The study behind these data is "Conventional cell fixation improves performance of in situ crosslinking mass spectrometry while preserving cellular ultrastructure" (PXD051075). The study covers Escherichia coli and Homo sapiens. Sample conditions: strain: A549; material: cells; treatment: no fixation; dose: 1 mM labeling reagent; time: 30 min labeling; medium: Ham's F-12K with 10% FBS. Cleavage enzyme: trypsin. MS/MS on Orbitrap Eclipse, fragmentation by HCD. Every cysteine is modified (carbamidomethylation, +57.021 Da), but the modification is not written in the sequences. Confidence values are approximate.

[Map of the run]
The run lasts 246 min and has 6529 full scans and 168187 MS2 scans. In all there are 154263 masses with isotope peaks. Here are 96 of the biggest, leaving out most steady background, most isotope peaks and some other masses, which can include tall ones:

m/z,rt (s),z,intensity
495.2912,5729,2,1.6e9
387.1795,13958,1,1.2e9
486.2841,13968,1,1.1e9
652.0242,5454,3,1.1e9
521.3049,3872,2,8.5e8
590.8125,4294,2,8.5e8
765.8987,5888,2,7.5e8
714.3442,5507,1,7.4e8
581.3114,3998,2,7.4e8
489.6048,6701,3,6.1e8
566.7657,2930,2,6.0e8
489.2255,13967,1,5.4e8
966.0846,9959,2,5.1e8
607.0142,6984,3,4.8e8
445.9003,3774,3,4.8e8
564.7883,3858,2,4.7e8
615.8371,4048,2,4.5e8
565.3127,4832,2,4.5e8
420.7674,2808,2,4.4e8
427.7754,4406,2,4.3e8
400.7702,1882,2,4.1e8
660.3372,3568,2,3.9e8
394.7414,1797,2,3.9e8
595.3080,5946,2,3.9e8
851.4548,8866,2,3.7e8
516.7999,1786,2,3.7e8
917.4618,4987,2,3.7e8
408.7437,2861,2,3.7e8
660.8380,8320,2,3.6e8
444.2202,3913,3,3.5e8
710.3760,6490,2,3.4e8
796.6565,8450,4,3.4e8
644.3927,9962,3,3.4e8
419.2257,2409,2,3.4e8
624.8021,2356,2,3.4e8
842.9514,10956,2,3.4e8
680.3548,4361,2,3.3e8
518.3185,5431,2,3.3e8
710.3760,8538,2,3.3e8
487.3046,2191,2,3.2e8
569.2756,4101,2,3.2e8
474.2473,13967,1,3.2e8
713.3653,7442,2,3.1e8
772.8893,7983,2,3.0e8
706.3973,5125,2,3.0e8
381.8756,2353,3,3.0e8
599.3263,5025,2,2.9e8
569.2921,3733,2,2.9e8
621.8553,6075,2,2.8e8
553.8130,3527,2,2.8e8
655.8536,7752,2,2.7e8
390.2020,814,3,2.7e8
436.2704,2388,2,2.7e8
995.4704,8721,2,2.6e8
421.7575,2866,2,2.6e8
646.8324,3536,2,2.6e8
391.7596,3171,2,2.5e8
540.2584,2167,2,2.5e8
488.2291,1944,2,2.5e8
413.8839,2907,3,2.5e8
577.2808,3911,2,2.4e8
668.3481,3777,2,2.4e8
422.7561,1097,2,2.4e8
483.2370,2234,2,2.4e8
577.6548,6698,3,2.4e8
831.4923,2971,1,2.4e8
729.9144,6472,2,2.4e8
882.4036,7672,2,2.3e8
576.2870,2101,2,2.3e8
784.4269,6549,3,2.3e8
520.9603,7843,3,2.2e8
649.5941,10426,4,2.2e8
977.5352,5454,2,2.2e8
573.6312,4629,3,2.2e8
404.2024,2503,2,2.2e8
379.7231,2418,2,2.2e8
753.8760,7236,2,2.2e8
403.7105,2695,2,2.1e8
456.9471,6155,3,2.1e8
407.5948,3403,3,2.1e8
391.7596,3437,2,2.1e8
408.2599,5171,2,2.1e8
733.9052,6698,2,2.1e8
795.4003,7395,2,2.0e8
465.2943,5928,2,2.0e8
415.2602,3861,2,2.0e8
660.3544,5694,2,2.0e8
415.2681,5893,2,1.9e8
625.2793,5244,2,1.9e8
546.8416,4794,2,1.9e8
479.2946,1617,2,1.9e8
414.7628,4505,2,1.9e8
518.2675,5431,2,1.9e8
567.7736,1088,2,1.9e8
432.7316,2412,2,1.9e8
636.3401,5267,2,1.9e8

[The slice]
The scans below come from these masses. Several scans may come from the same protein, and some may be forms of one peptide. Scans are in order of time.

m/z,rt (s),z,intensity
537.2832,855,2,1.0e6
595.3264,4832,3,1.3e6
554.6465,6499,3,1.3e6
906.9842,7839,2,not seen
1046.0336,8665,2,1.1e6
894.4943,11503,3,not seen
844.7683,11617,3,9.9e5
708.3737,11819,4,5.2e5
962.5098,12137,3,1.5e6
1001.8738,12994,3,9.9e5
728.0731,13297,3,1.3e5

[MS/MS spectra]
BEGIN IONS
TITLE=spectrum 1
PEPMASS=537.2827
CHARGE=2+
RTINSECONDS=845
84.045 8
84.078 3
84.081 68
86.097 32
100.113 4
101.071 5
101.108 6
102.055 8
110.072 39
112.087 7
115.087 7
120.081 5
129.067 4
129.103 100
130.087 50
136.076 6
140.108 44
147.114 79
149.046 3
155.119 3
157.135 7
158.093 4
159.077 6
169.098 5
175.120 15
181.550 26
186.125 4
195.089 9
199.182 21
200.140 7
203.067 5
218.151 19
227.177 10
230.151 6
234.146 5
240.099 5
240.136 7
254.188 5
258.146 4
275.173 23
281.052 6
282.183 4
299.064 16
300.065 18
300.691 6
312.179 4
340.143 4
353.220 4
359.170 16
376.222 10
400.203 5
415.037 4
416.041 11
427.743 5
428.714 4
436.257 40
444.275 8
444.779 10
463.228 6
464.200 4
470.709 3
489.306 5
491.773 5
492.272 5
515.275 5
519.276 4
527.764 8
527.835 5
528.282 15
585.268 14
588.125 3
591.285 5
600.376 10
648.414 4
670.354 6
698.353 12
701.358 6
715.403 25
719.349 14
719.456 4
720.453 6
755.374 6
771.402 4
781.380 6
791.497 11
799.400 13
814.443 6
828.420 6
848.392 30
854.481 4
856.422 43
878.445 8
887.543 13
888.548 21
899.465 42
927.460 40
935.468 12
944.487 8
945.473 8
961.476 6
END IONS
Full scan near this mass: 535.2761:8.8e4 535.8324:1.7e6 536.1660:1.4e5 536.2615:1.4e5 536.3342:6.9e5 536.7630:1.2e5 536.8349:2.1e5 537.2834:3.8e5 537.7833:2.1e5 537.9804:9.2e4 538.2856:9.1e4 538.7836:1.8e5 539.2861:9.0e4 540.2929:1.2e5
Call: SDRPELTGAK
Confidence: 99%
What each peak is: y1 +K 147.114; y2 +A 218.151; y3 +G 275.173; y4 +T 376.222; y5 +L 489.306; y7 +PE 715.403; y8++ +R 436.257; b2 +SD 203.067; b3 +R 359.170; b5 +PE 585.268; b6 +L 698.353; b7 +T 799.400; b7++ 400.203; b8 +G 856.422; b8++ 428.714; b9 +A 927.460; y1-H2O 129.103; y1-NH3 130.087; y2-H2O 200.140; y3-NH3 258.146; y8-NH3 854.481; y8-NH3++ 427.743; a6 670.354; a7 771.402; a9 899.465; precursor-H2O++ 528.282; immonium E-H2O 84.045; immonium K-NH3 84.081; immonium L/I 86.097; immonium K 101.108; immonium E 102.055; immonium R-NH3 112.087

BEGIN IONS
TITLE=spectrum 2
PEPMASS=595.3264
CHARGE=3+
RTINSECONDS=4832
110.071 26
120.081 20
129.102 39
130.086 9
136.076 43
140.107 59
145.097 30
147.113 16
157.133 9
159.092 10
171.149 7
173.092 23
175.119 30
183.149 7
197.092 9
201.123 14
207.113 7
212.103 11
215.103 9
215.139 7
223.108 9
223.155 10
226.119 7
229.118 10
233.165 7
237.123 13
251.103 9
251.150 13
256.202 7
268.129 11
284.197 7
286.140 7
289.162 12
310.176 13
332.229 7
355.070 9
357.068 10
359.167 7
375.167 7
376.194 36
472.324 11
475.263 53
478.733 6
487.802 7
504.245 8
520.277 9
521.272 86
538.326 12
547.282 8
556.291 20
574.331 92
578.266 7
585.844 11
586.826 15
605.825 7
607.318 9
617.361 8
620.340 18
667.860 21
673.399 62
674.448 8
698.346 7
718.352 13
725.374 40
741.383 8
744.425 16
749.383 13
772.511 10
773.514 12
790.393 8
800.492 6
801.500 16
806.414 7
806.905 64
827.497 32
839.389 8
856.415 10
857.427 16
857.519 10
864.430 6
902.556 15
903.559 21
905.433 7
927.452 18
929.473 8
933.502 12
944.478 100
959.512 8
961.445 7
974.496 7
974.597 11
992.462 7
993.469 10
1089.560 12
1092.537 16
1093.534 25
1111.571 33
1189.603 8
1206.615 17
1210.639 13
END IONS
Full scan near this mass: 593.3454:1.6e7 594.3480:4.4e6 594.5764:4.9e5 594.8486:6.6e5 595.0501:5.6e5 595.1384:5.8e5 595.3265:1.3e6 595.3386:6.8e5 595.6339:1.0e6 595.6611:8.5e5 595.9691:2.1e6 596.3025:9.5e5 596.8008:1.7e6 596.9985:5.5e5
Compared with scan 1, the neutral mass is about 710.41 Da heavier. Recurring here: that scan's b3, b6, b8 and b9. Shifted by that mass: that scan's y1 to 857.519 (y8 here).
Call: SDRPELTGAK[Propionyl]VVVSGGR
Confidence: 90%
What each peak is: y1 +R 175.119; y3 +GG 289.162; y4 +S 376.194; y5 +V 475.263; y6 +V 574.331; y7 +V 673.399; y8 +K[Propionyl] 857.519; b3 +SDR 359.167; b6 +PEL 698.346; b8 +TG 856.415; b9 +A 927.452; b10 +K[Propionyl] 1111.571; b10++ 556.291; b11 +V 1210.639; b11++ 605.825; b8-NH3 839.389; b10-H2O++ 547.282

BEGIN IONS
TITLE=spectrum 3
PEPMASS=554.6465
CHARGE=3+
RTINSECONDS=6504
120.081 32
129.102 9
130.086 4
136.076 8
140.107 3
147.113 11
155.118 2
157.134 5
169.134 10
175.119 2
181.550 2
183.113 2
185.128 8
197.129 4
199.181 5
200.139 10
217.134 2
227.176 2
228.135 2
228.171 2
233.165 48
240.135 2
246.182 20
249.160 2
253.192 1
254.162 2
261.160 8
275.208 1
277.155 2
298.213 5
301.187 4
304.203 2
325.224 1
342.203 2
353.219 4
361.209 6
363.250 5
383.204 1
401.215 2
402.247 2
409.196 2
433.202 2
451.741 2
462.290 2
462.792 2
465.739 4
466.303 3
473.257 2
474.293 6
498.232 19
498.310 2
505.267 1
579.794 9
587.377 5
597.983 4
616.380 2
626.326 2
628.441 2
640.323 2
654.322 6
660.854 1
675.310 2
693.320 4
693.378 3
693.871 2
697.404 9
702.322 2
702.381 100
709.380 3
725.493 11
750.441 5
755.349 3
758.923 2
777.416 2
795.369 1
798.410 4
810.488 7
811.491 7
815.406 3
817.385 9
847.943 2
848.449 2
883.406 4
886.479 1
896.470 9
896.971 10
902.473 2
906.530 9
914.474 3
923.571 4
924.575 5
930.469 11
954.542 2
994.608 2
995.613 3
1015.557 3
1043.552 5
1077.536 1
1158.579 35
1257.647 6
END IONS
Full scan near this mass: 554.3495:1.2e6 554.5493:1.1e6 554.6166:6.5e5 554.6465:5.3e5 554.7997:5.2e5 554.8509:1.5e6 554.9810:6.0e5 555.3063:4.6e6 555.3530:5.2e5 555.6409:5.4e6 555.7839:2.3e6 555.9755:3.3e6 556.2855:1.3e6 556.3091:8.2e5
Call: YKASQDPFPAAIILK
Confidence: 90%
What each peak is: y1 +K 147.113; y6 628.441; y7 +P 725.493; y7++ 363.250; b6 693.320; y1-H2O 129.102; y1-NH3 130.086; b6-H2O 675.310; immonium F 120.081; immonium Y 136.076
Another precursor seems to contribute: IAILGFAFKK, charge 2, m/z 554.35; its peaks: b2 185.128; y2 275.208; b3 298.213; y6 697.404; y7 810.488; y8 923.571; y9 994.608

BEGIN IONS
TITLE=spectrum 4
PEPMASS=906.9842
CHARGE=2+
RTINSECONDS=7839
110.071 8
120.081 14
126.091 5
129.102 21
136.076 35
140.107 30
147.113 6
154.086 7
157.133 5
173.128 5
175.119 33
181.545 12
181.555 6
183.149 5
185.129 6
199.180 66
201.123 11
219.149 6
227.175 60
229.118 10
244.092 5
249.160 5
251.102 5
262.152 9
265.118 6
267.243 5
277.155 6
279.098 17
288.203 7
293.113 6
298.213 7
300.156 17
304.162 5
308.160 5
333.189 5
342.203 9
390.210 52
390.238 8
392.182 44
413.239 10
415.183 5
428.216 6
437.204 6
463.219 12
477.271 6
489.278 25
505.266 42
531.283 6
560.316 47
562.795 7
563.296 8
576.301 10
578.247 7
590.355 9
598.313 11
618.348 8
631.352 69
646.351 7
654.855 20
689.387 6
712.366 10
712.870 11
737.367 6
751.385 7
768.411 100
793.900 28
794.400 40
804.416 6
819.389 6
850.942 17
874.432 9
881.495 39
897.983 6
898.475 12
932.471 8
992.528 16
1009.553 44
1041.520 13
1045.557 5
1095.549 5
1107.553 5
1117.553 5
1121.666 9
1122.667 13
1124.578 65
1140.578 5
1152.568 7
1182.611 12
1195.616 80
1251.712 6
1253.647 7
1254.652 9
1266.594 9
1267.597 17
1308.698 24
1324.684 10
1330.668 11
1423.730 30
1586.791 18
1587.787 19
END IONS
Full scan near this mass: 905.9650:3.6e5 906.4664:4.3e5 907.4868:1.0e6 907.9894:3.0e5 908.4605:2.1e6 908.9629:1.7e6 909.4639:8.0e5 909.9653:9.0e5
Call: LLYDLADQLHAAVGASR
Confidence: 99%
What each peak is: y1 +R 175.119; y2 +S 262.152; y3 +A 333.189; y4 +G 390.210; y5 +V 489.278; y6 +A 560.316; y7 +A 631.352; y8 +H 768.411; y9 +L 881.495; y10 +Q 1009.553; y11 +D 1124.578; y11++ 562.795; y12 +A 1195.616; y12++ 598.313; y13 +L 1308.698; y13++ 654.855; y14++ +D 712.366; y15 +Y 1586.791; y15++ 793.900; b2 +LL 227.175; b3 +Y 390.238; b4 +D 505.266; b5 +L 618.348; b6 +A 689.387; b7 +D 804.416; b8 +Q 932.471; b9 +L 1045.557; b10 +H 1182.611; b11 +A 1253.647; b12 +A 1324.684; y8-NH3 751.385; y10-NH3 992.528; y11-NH3 1107.553; a2 199.180; a4 477.271; a5 590.355; precursor-H2O++ 897.983; precursor-NH3++ 898.475; internal-LA-CO 157.133; internal-LA 185.129; internal-DL-CO 201.123; internal-DL 229.118; internal-DQ 244.092; internal-LY-CO 249.160; internal-YD-CO 251.102; internal-LY 277.155; internal-YD 279.098; internal-DLA 300.156; internal-LYD 392.182; internal-DLAD 415.183; internal-LADQ 428.216; internal-YDLA 463.219; immonium H 110.071; immonium Y 136.076; y11++ isotope 563.296; y14++ isotope 712.870; y15++ isotope 794.400; b11 isotope 1254.652; y15 isotope 1587.787

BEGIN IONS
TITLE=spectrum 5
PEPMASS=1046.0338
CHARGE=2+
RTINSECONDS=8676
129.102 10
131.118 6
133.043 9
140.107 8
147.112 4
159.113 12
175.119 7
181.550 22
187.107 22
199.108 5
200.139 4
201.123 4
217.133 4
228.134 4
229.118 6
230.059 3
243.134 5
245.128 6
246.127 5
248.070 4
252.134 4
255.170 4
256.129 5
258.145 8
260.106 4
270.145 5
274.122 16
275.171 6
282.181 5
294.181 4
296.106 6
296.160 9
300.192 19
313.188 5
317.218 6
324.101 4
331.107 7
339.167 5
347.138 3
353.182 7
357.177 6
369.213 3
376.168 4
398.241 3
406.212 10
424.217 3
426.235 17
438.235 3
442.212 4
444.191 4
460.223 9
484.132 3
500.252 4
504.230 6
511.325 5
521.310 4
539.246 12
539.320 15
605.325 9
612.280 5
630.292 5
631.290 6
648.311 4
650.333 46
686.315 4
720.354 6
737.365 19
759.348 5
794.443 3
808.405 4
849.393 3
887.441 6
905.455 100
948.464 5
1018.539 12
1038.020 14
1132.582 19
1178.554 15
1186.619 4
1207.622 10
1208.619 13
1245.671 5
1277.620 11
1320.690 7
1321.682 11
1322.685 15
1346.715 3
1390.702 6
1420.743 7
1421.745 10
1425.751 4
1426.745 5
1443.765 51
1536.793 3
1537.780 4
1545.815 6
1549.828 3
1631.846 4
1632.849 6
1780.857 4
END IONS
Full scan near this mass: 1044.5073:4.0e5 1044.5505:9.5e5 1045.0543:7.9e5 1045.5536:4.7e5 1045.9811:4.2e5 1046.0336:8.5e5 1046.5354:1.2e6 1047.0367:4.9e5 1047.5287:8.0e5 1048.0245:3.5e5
Call: SVLCSTPTINIPASPFMQK
Confidence: 99%
What each peak is: y1 +K 147.112; y2 +Q 275.171; y3 +M 406.212; y5 +PF 650.333; y6 +S 737.365; y7 +A 808.405; y8 +P 905.455; y9 +I 1018.539; y10 +N 1132.582; y11 +I 1245.671; y12 +T 1346.715; y13 +P 1443.765; y15 +ST 1631.846; b2 +SV 187.107; b3 +L 300.192; b4 +C 460.223; b11 1186.619; y1-H2O 129.102; y2-NH3 258.145; y8-H2O 887.441; y13-H2O 1425.751; y13-NH3 1426.745; b3-H2O 282.181; b4-H2O 442.212; b6-H2O 630.292; a2 159.113; internal-TP 199.108; internal-IN-CO 200.139; internal-PF-CO 217.133; internal-IN 228.134; internal-CS-H2O 230.059; internal-PF 245.128; internal-LC-CO 246.127; internal-CS 248.070; internal-PAS 256.129; internal-MQ 260.106; internal-LC 274.122; internal-PASP 353.182; internal-IPAS 369.213; internal-PFM 376.168; internal-PTIN 426.235; internal-PASPF 500.252; internal-PFMQ 504.230; internal-PTINI 539.320; internal-PASPFM 631.290; immonium C(cam) 133.043; y15 isotope 1632.849

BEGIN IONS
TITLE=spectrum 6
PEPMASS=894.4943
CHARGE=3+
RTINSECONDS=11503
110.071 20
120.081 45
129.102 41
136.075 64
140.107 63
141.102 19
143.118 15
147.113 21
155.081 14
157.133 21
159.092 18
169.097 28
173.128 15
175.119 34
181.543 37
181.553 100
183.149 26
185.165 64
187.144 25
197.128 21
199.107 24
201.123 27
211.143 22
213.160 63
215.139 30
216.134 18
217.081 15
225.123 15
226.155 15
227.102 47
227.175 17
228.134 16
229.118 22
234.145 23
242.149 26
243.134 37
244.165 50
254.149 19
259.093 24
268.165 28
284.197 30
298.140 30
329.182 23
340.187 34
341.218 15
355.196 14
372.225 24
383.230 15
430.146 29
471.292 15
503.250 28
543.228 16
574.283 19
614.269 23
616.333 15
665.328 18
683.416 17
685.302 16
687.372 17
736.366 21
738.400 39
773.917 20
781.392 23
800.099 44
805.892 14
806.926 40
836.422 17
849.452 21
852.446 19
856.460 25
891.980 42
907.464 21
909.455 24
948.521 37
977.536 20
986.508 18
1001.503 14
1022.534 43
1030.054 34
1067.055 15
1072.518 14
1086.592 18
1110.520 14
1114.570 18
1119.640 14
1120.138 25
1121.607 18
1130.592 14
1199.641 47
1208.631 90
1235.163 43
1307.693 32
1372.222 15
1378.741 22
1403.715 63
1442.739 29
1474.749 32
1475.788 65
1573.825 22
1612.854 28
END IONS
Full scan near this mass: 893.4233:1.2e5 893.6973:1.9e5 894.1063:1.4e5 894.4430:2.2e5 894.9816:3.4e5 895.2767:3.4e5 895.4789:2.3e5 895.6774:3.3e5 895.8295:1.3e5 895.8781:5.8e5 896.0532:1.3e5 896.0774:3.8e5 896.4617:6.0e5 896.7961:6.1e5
Call: IVAPELYIAVGISGAIQHLAGMKDSK
Confidence: 99%
What each peak is: y1 +K 147.113; y2 +S 234.145; y6 665.328; y7 +A 736.366; y8 +L 849.452; y9 +H 986.508; y10 +Q 1114.570; y14 1442.739; y16 +GI 1612.854; y16++ 806.926; y17++ +V 856.460; y18++ +A 891.980; y19++ +I 948.521; y20++ +Y 1030.054; y21++ +L 1086.592; y23++ +PE 1199.641; y23+++ 800.099; y24++ +A 1235.163; b2 +IV 213.160; b3 +A 284.197; y1-H2O 129.102; y2-H2O 216.134; a2 185.165; internal-AVG 228.134; internal-GAI 242.149; internal-VAP 268.165; internal-APE 298.140; internal-ISGA 329.182; internal-PEL 340.187; internal-IAVG 341.218; internal-PELY 503.250; internal-PELYI 616.333; internal-PELYIA 687.372; immonium H 110.071; immonium Y 136.075

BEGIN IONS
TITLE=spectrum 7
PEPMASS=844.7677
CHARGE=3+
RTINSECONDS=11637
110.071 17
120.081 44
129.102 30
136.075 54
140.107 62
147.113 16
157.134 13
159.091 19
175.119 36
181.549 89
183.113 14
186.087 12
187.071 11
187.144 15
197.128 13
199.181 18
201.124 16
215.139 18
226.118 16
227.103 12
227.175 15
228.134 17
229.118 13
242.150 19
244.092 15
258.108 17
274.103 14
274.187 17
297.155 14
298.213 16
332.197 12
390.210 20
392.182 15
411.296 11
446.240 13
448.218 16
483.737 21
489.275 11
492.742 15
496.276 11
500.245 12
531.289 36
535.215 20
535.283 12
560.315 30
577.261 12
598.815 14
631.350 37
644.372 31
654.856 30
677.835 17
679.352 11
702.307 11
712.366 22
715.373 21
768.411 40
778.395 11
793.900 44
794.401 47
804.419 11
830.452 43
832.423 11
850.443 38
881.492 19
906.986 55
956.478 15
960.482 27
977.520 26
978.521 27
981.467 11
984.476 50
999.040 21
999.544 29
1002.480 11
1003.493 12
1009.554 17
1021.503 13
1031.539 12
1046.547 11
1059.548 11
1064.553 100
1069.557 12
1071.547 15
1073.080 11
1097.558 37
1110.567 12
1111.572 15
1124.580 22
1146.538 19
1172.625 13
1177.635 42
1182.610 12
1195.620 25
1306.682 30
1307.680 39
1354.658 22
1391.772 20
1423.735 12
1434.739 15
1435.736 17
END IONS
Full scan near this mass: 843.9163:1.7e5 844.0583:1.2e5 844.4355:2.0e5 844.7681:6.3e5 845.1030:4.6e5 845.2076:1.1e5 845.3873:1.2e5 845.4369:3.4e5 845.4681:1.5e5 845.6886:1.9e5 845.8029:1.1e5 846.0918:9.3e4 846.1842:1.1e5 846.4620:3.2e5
Call: SGENFK[Propionyl]LLYDLADQLHAAVGASR picked at isotope +1
Confidence: 90%
What each peak is: y1 +R 175.119; y4 +GAS 390.210; y5 +V 489.275; y6 +A 560.315; y7 +A 631.350; y8 +H 768.411; y9 +L 881.492; y10 +Q 1009.554; y11 +D 1124.580; y12 +A 1195.620; y13++ +L 654.856; y14 +D 1423.735; y14++ 712.366; y15++ +Y 793.900; y16++ +L 850.443; y17++ +L 906.986; y18++ +K[Propionyl] 999.040; b3 +SGE 274.103; b5 +NF 535.215; b7 +K[Propionyl]L 832.423; b19++ 1071.547; y10-H2O++ 496.276; b6-NH3 702.307; a7 804.419; internal-AVG 228.134; internal-AAV 242.150; internal-LYD 392.182; internal-K[Propionyl]LL 411.296; internal-NFK[Propionyl] 446.240; immonium H 110.071; immonium F 120.081; immonium Y 136.075; y15++ isotope 794.401; y18++ isotope 999.544

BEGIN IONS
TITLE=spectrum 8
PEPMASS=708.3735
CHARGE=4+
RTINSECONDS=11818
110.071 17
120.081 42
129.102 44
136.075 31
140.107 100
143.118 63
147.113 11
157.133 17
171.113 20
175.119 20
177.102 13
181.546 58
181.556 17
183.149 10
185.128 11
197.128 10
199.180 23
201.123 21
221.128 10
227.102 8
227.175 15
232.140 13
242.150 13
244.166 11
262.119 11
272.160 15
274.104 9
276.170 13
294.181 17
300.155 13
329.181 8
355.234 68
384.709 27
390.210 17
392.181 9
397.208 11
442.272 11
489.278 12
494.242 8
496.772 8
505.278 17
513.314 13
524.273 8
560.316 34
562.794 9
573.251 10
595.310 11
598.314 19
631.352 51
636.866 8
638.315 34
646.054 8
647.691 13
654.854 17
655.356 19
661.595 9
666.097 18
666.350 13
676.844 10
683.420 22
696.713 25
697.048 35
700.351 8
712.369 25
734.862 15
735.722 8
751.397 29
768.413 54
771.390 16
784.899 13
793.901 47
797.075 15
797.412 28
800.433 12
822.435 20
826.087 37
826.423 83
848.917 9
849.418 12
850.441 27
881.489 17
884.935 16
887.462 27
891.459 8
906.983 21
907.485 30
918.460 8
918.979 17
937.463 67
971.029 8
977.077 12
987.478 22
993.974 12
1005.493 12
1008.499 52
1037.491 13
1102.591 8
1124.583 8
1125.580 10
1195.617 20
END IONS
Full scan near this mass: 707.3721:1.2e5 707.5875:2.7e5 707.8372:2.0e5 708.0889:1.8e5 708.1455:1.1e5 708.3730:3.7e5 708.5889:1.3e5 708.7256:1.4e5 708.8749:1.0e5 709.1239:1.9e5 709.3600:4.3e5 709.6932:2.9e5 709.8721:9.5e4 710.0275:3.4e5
Relative to scan 4, this peptide measures about 1017.51 Da heavier. The peaks in common include that scan's y9, y11, y11++, y12, y12++, y13++, y14++ and y15++.
Call: GLK[Propionyl]SGEN[Deamidated]FKLLYDLADQLHAAVGASR
Confidence: 90%
What each peak is: y1 +R 175.119; y4 +GAS 390.210; y5 +V 489.278; y6 +A 560.316; y7 +A 631.352; y8 +H 768.413; y8++ 384.709; y9 +L 881.489; y10++ +Q 505.278; y11 +D 1124.583; y11++ 562.794; y12 +A 1195.617; y12++ 598.314; y13++ +L 654.854; y14++ +D 712.369; y15++ +Y 793.901; y16++ +L 850.441; y17++ +L 906.983; y18++ +K 971.029; y18+++ 647.691; y19+++ +F 696.713; y22+++ +GEN[Deamidated] 797.075; y23+++ +S 826.087; y24+++ +K[Propionyl] 887.462; b2 +GL 171.113; b3 +K[Propionyl] 355.234; y10-NH3++ 496.772; y15-H2O++ 784.899; a2 143.118; internal-LA-CO 157.133; internal-LA 185.128; internal-LL-CO 199.180; internal-LL 227.175; internal-QL 242.150; internal-K[Propionyl]S-CO 244.166; internal-K[Propionyl]S 272.160; internal-SGE 274.104; internal-FK 276.170; internal-DLA 300.155; internal-K[Propionyl]SG 329.181; internal-LYD 392.181; immonium H 110.071; immonium F 120.081; immonium Y 136.075; y13++ isotope 655.356; y19+++ isotope 697.048; y22+++ isotope 797.412; y23+++ isotope 826.423; y17++ isotope 907.485; y11 isotope 1125.580

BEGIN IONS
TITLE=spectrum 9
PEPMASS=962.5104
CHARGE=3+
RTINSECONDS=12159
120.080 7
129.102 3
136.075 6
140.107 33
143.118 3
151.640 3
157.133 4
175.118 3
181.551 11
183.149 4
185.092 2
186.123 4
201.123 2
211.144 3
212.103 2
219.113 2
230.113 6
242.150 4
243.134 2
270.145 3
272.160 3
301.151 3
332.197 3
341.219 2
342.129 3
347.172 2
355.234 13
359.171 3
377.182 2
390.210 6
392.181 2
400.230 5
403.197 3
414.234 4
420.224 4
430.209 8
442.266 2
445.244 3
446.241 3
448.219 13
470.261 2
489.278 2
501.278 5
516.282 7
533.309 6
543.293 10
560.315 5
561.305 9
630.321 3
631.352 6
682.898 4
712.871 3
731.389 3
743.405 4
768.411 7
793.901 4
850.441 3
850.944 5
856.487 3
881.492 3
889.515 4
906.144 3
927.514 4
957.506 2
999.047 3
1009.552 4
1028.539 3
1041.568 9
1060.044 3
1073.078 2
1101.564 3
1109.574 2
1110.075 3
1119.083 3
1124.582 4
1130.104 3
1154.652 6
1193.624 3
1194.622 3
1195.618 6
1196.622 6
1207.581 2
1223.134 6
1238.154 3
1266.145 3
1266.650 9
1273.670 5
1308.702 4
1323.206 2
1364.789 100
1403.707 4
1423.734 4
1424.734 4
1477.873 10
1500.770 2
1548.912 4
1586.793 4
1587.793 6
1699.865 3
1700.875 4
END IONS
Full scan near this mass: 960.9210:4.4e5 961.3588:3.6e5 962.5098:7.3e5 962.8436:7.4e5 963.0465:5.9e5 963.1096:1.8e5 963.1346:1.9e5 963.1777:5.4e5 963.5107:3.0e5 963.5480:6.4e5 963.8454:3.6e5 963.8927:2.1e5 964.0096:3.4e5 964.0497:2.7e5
Relative to scan 8, the neutral mass is about 55.04 Da heavier. The peaks in common include scan 8's y6, y7, y8, y9, y11, y12, y15++ and y16++.
Call: GLK[Propionyl]SGENFK[Propionyl]LLYDLADQLHAAVGASR
Confidence: 90%
What each peak is: y1 +R 175.118; y4 +GAS 390.210; y5 +V 489.278; y6 +A 560.315; y7 +A 631.352; y8 +H 768.411; y9 +L 881.492; y10 +Q 1009.552; y11 +D 1124.582; y12 +A 1195.618; y13 +L 1308.702; y14 +D 1423.734; y15 +Y 1586.793; y15++ 793.901; y16 +L 1699.865; y16++ 850.441; y18++ +K[Propionyl]L 999.047; y23++ 1266.145; b3 +GLK[Propionyl] 355.234; b4 +S 442.266; y6-NH3 543.293; b19-H2O++ 1119.083; a2 143.118; internal-AAV 242.150; internal-LYD 392.181; internal-NFK[Propionyl] 446.241; immonium F 120.080; immonium Y 136.075; y16++ isotope 850.944; y12 isotope 1196.622; y14 isotope 1424.734; y15 isotope 1587.793; y16 isotope 1700.875

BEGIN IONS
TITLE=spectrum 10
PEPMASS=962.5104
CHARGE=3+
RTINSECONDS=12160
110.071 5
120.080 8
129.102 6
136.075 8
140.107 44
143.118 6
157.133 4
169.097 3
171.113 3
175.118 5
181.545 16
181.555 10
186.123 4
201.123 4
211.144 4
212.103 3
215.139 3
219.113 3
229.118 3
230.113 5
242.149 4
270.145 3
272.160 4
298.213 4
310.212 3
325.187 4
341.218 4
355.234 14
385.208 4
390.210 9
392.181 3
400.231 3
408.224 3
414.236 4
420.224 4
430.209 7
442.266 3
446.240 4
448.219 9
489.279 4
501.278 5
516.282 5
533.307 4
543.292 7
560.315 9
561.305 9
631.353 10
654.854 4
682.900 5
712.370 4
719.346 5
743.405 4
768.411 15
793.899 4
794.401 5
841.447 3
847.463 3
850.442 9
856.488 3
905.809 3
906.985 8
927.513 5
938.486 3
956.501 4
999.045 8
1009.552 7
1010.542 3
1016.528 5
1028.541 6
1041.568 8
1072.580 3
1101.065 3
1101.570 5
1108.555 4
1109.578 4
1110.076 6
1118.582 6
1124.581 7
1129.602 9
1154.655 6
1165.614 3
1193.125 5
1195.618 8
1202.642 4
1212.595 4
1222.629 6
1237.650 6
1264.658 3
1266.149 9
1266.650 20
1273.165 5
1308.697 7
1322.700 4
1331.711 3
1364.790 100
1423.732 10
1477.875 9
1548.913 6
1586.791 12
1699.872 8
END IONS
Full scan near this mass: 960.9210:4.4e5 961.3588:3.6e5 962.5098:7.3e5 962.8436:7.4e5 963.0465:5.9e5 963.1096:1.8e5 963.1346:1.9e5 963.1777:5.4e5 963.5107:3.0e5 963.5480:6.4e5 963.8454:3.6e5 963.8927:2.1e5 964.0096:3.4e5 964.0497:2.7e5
Same precursor as scan 9 and at about the same time. Shared peaks include scan 9's y13, y14, y15, y15++, y16, y16++, y18++ and y23++.
Call: GLK[Propionyl]SGENFK[Propionyl]LLYDLADQLHAAVGASR
Confidence: 90%
What each peak is: y1 +R 175.118; y4 +GAS 390.210; y5 +V 489.279; y6 +A 560.315; y7 +A 631.353; y8 +H 768.411; y10 +QL 1009.552; y11 +D 1124.581; y12 +A 1195.618; y13 +L 1308.697; y13++ 654.854; y14 +D 1423.732; y14++ 712.370; y15 +Y 1586.791; y15++ 793.899; y16 +L 1699.872; y16++ 850.442; y17++ +L 906.985; y18++ +K[Propionyl] 999.045; y19++ +F 1072.580; y20++ +N 1129.602; y22++ +GE 1222.629; y23++ +S 1266.149; y24+++ +K[Propionyl] 905.809; b2 +GL 171.113; b3 +K[Propionyl] 355.234; b4 +S 442.266; y6-NH3 543.292; a2 143.118; precursor-H2O+++ 956.501; internal-AAV 242.149; internal-LYD 392.181; internal-NFK[Propionyl] 446.240; immonium H 110.071; immonium F 120.080; immonium Y 136.075; y15++ isotope 794.401; y23++ isotope 1266.650

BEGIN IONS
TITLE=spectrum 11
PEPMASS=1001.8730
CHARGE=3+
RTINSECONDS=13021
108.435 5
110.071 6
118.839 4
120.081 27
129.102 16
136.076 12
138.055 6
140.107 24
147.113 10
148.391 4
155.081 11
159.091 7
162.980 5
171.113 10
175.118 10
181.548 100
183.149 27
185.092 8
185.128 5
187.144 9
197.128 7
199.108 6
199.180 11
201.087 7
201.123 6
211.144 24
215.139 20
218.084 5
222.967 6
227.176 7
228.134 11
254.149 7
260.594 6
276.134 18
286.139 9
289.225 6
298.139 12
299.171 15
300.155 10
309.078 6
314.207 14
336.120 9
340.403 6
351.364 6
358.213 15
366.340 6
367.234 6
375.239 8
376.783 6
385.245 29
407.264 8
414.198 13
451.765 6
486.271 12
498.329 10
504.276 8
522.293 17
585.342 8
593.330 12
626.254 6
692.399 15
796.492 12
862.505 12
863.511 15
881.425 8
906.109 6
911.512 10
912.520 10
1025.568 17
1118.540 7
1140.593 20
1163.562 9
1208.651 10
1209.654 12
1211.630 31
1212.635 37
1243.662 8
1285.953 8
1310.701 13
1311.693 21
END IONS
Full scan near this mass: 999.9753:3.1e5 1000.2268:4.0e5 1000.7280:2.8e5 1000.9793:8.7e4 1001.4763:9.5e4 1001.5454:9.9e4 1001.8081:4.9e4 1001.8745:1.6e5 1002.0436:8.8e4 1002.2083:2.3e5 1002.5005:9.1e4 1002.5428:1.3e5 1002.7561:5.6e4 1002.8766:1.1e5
Call: TIVAINK[Propionyl]DPEAPIFQVADYGIVADLFK
Confidence: 90%
What each peak is: y1 +K 147.113; y3 +LF 407.264; y4 +D 522.293; y5 +A 593.330; y6 +V 692.399; y8 +GI 862.505; y9 +Y 1025.568; y10 +D 1140.593; y11 +A 1211.630; y12 +V 1310.701; b2 +TI 215.139; b3 +V 314.207; b4 +A 385.245; b5 +I 498.329; b7 +NK[Propionyl] 796.492; b8 +D 911.512; b11 +PEA 1208.651; y1-H2O 129.102; y4-H2O 504.276; b2-H2O 197.128; b4-H2O 367.234; a2 187.144; internal-VAD 286.139; internal-PEA 298.139; internal-AIN 299.171; internal-ADL 300.155; internal-DYG 336.120; internal-PIF 358.213; internal-NK[Propionyl]D 414.198; internal-PIFQ 486.271; internal-PIFQV 585.342; immonium F 120.081; immonium Y 136.076; b8 isotope 912.520; b11 isotope 1209.654; y11 isotope 1212.635

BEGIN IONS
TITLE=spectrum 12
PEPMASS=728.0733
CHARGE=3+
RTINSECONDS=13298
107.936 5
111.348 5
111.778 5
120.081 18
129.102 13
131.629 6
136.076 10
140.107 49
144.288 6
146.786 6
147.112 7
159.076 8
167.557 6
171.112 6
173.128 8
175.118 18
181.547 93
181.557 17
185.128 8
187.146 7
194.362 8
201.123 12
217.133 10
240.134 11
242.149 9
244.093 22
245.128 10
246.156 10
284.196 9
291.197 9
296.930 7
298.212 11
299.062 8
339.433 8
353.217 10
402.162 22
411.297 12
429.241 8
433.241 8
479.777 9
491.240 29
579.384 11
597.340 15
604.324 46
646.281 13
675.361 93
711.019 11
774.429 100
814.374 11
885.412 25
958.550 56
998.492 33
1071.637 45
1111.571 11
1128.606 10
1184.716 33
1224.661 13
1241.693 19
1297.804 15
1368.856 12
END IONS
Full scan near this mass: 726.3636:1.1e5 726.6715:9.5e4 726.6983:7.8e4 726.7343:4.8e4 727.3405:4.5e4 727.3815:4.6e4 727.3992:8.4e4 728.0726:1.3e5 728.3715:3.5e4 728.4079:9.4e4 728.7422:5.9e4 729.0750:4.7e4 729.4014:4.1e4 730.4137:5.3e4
Call: ASQDPFPAAIILK[Propionyl]VALNMAR
Confidence: 90%
What each peak is: y1 +R 175.118; y2 +A 246.156; y4 +NM 491.240; y5 +L 604.324; y6 +A 675.361; y7 +V 774.429; y8 +K[Propionyl] 958.550; y8++ 479.777; y9 +L 1071.637; y10 +I 1184.716; y11 +I 1297.804; b2 +AS 159.076; b4 +QD 402.162; b6 +PF 646.281; b8 +PA 814.374; b9 +A 885.412; b10 +I 998.492; b11 +I 1111.571; b12 +L 1224.661; internal-VA 171.112; internal-AI 185.128; internal-PF-CO 217.133; internal-PAA 240.134; internal-QD 244.093; internal-PF 245.128; internal-K[Propionyl]V 284.196; internal-LK[Propionyl] 298.212; internal-PAAI 353.217; internal-ILK[Propionyl] 411.297; internal-PAAIIL 579.384; internal-PFPAAI 597.340; immonium F 120.081

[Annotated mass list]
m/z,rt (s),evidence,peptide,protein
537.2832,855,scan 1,SDRPELTGAK,ETFA
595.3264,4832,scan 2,SDRPELTGAK[Propionyl]VVVSGGR,ETFA
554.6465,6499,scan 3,YKASQDPFPAAIILK,PBK
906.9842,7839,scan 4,LLYDLADQLHAAVGASR,ETFA
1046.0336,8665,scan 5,SVLCSTPTINIPASPFMQK,PBK
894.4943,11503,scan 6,IVAPELYIAVGISGAIQHLAGMKDSK,ETFA
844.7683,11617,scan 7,SGENFK[Propionyl]LLYDLADQLHAAVGASR picked at isotope +1,ETFA
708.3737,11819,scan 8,GLK[Propionyl]SGEN[Deamidated]FKLLYDLADQLHAAVGASR,ETFA
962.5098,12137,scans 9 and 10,GLK[Propionyl]SGENFK[Propionyl]LLYDLADQLHAAVGASR,ETFA
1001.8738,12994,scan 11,TIVAINK[Propionyl]DPEAPIFQVADYGIVADLFK,ETFA
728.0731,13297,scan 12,ASQDPFPAAIILK[Propionyl]VALNMAR,PBK

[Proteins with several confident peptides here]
- Scans 1, 2, 4, 6, 7, 8, 9, 10 and 11: 7 peptides of Electron transfer flavoprotein subunit alpha, mitochondrial (ETFA, P13804). These scans cover residues 207-249 and 269-321 of its 333 residues.
- Scans 3, 5 and 12: 3 peptides of Lymphokine-activated killer T-cell-originated protein kinase (PBK, Q96KB5). These scans cover residues 19-37 and 131-152 of its 322 residues.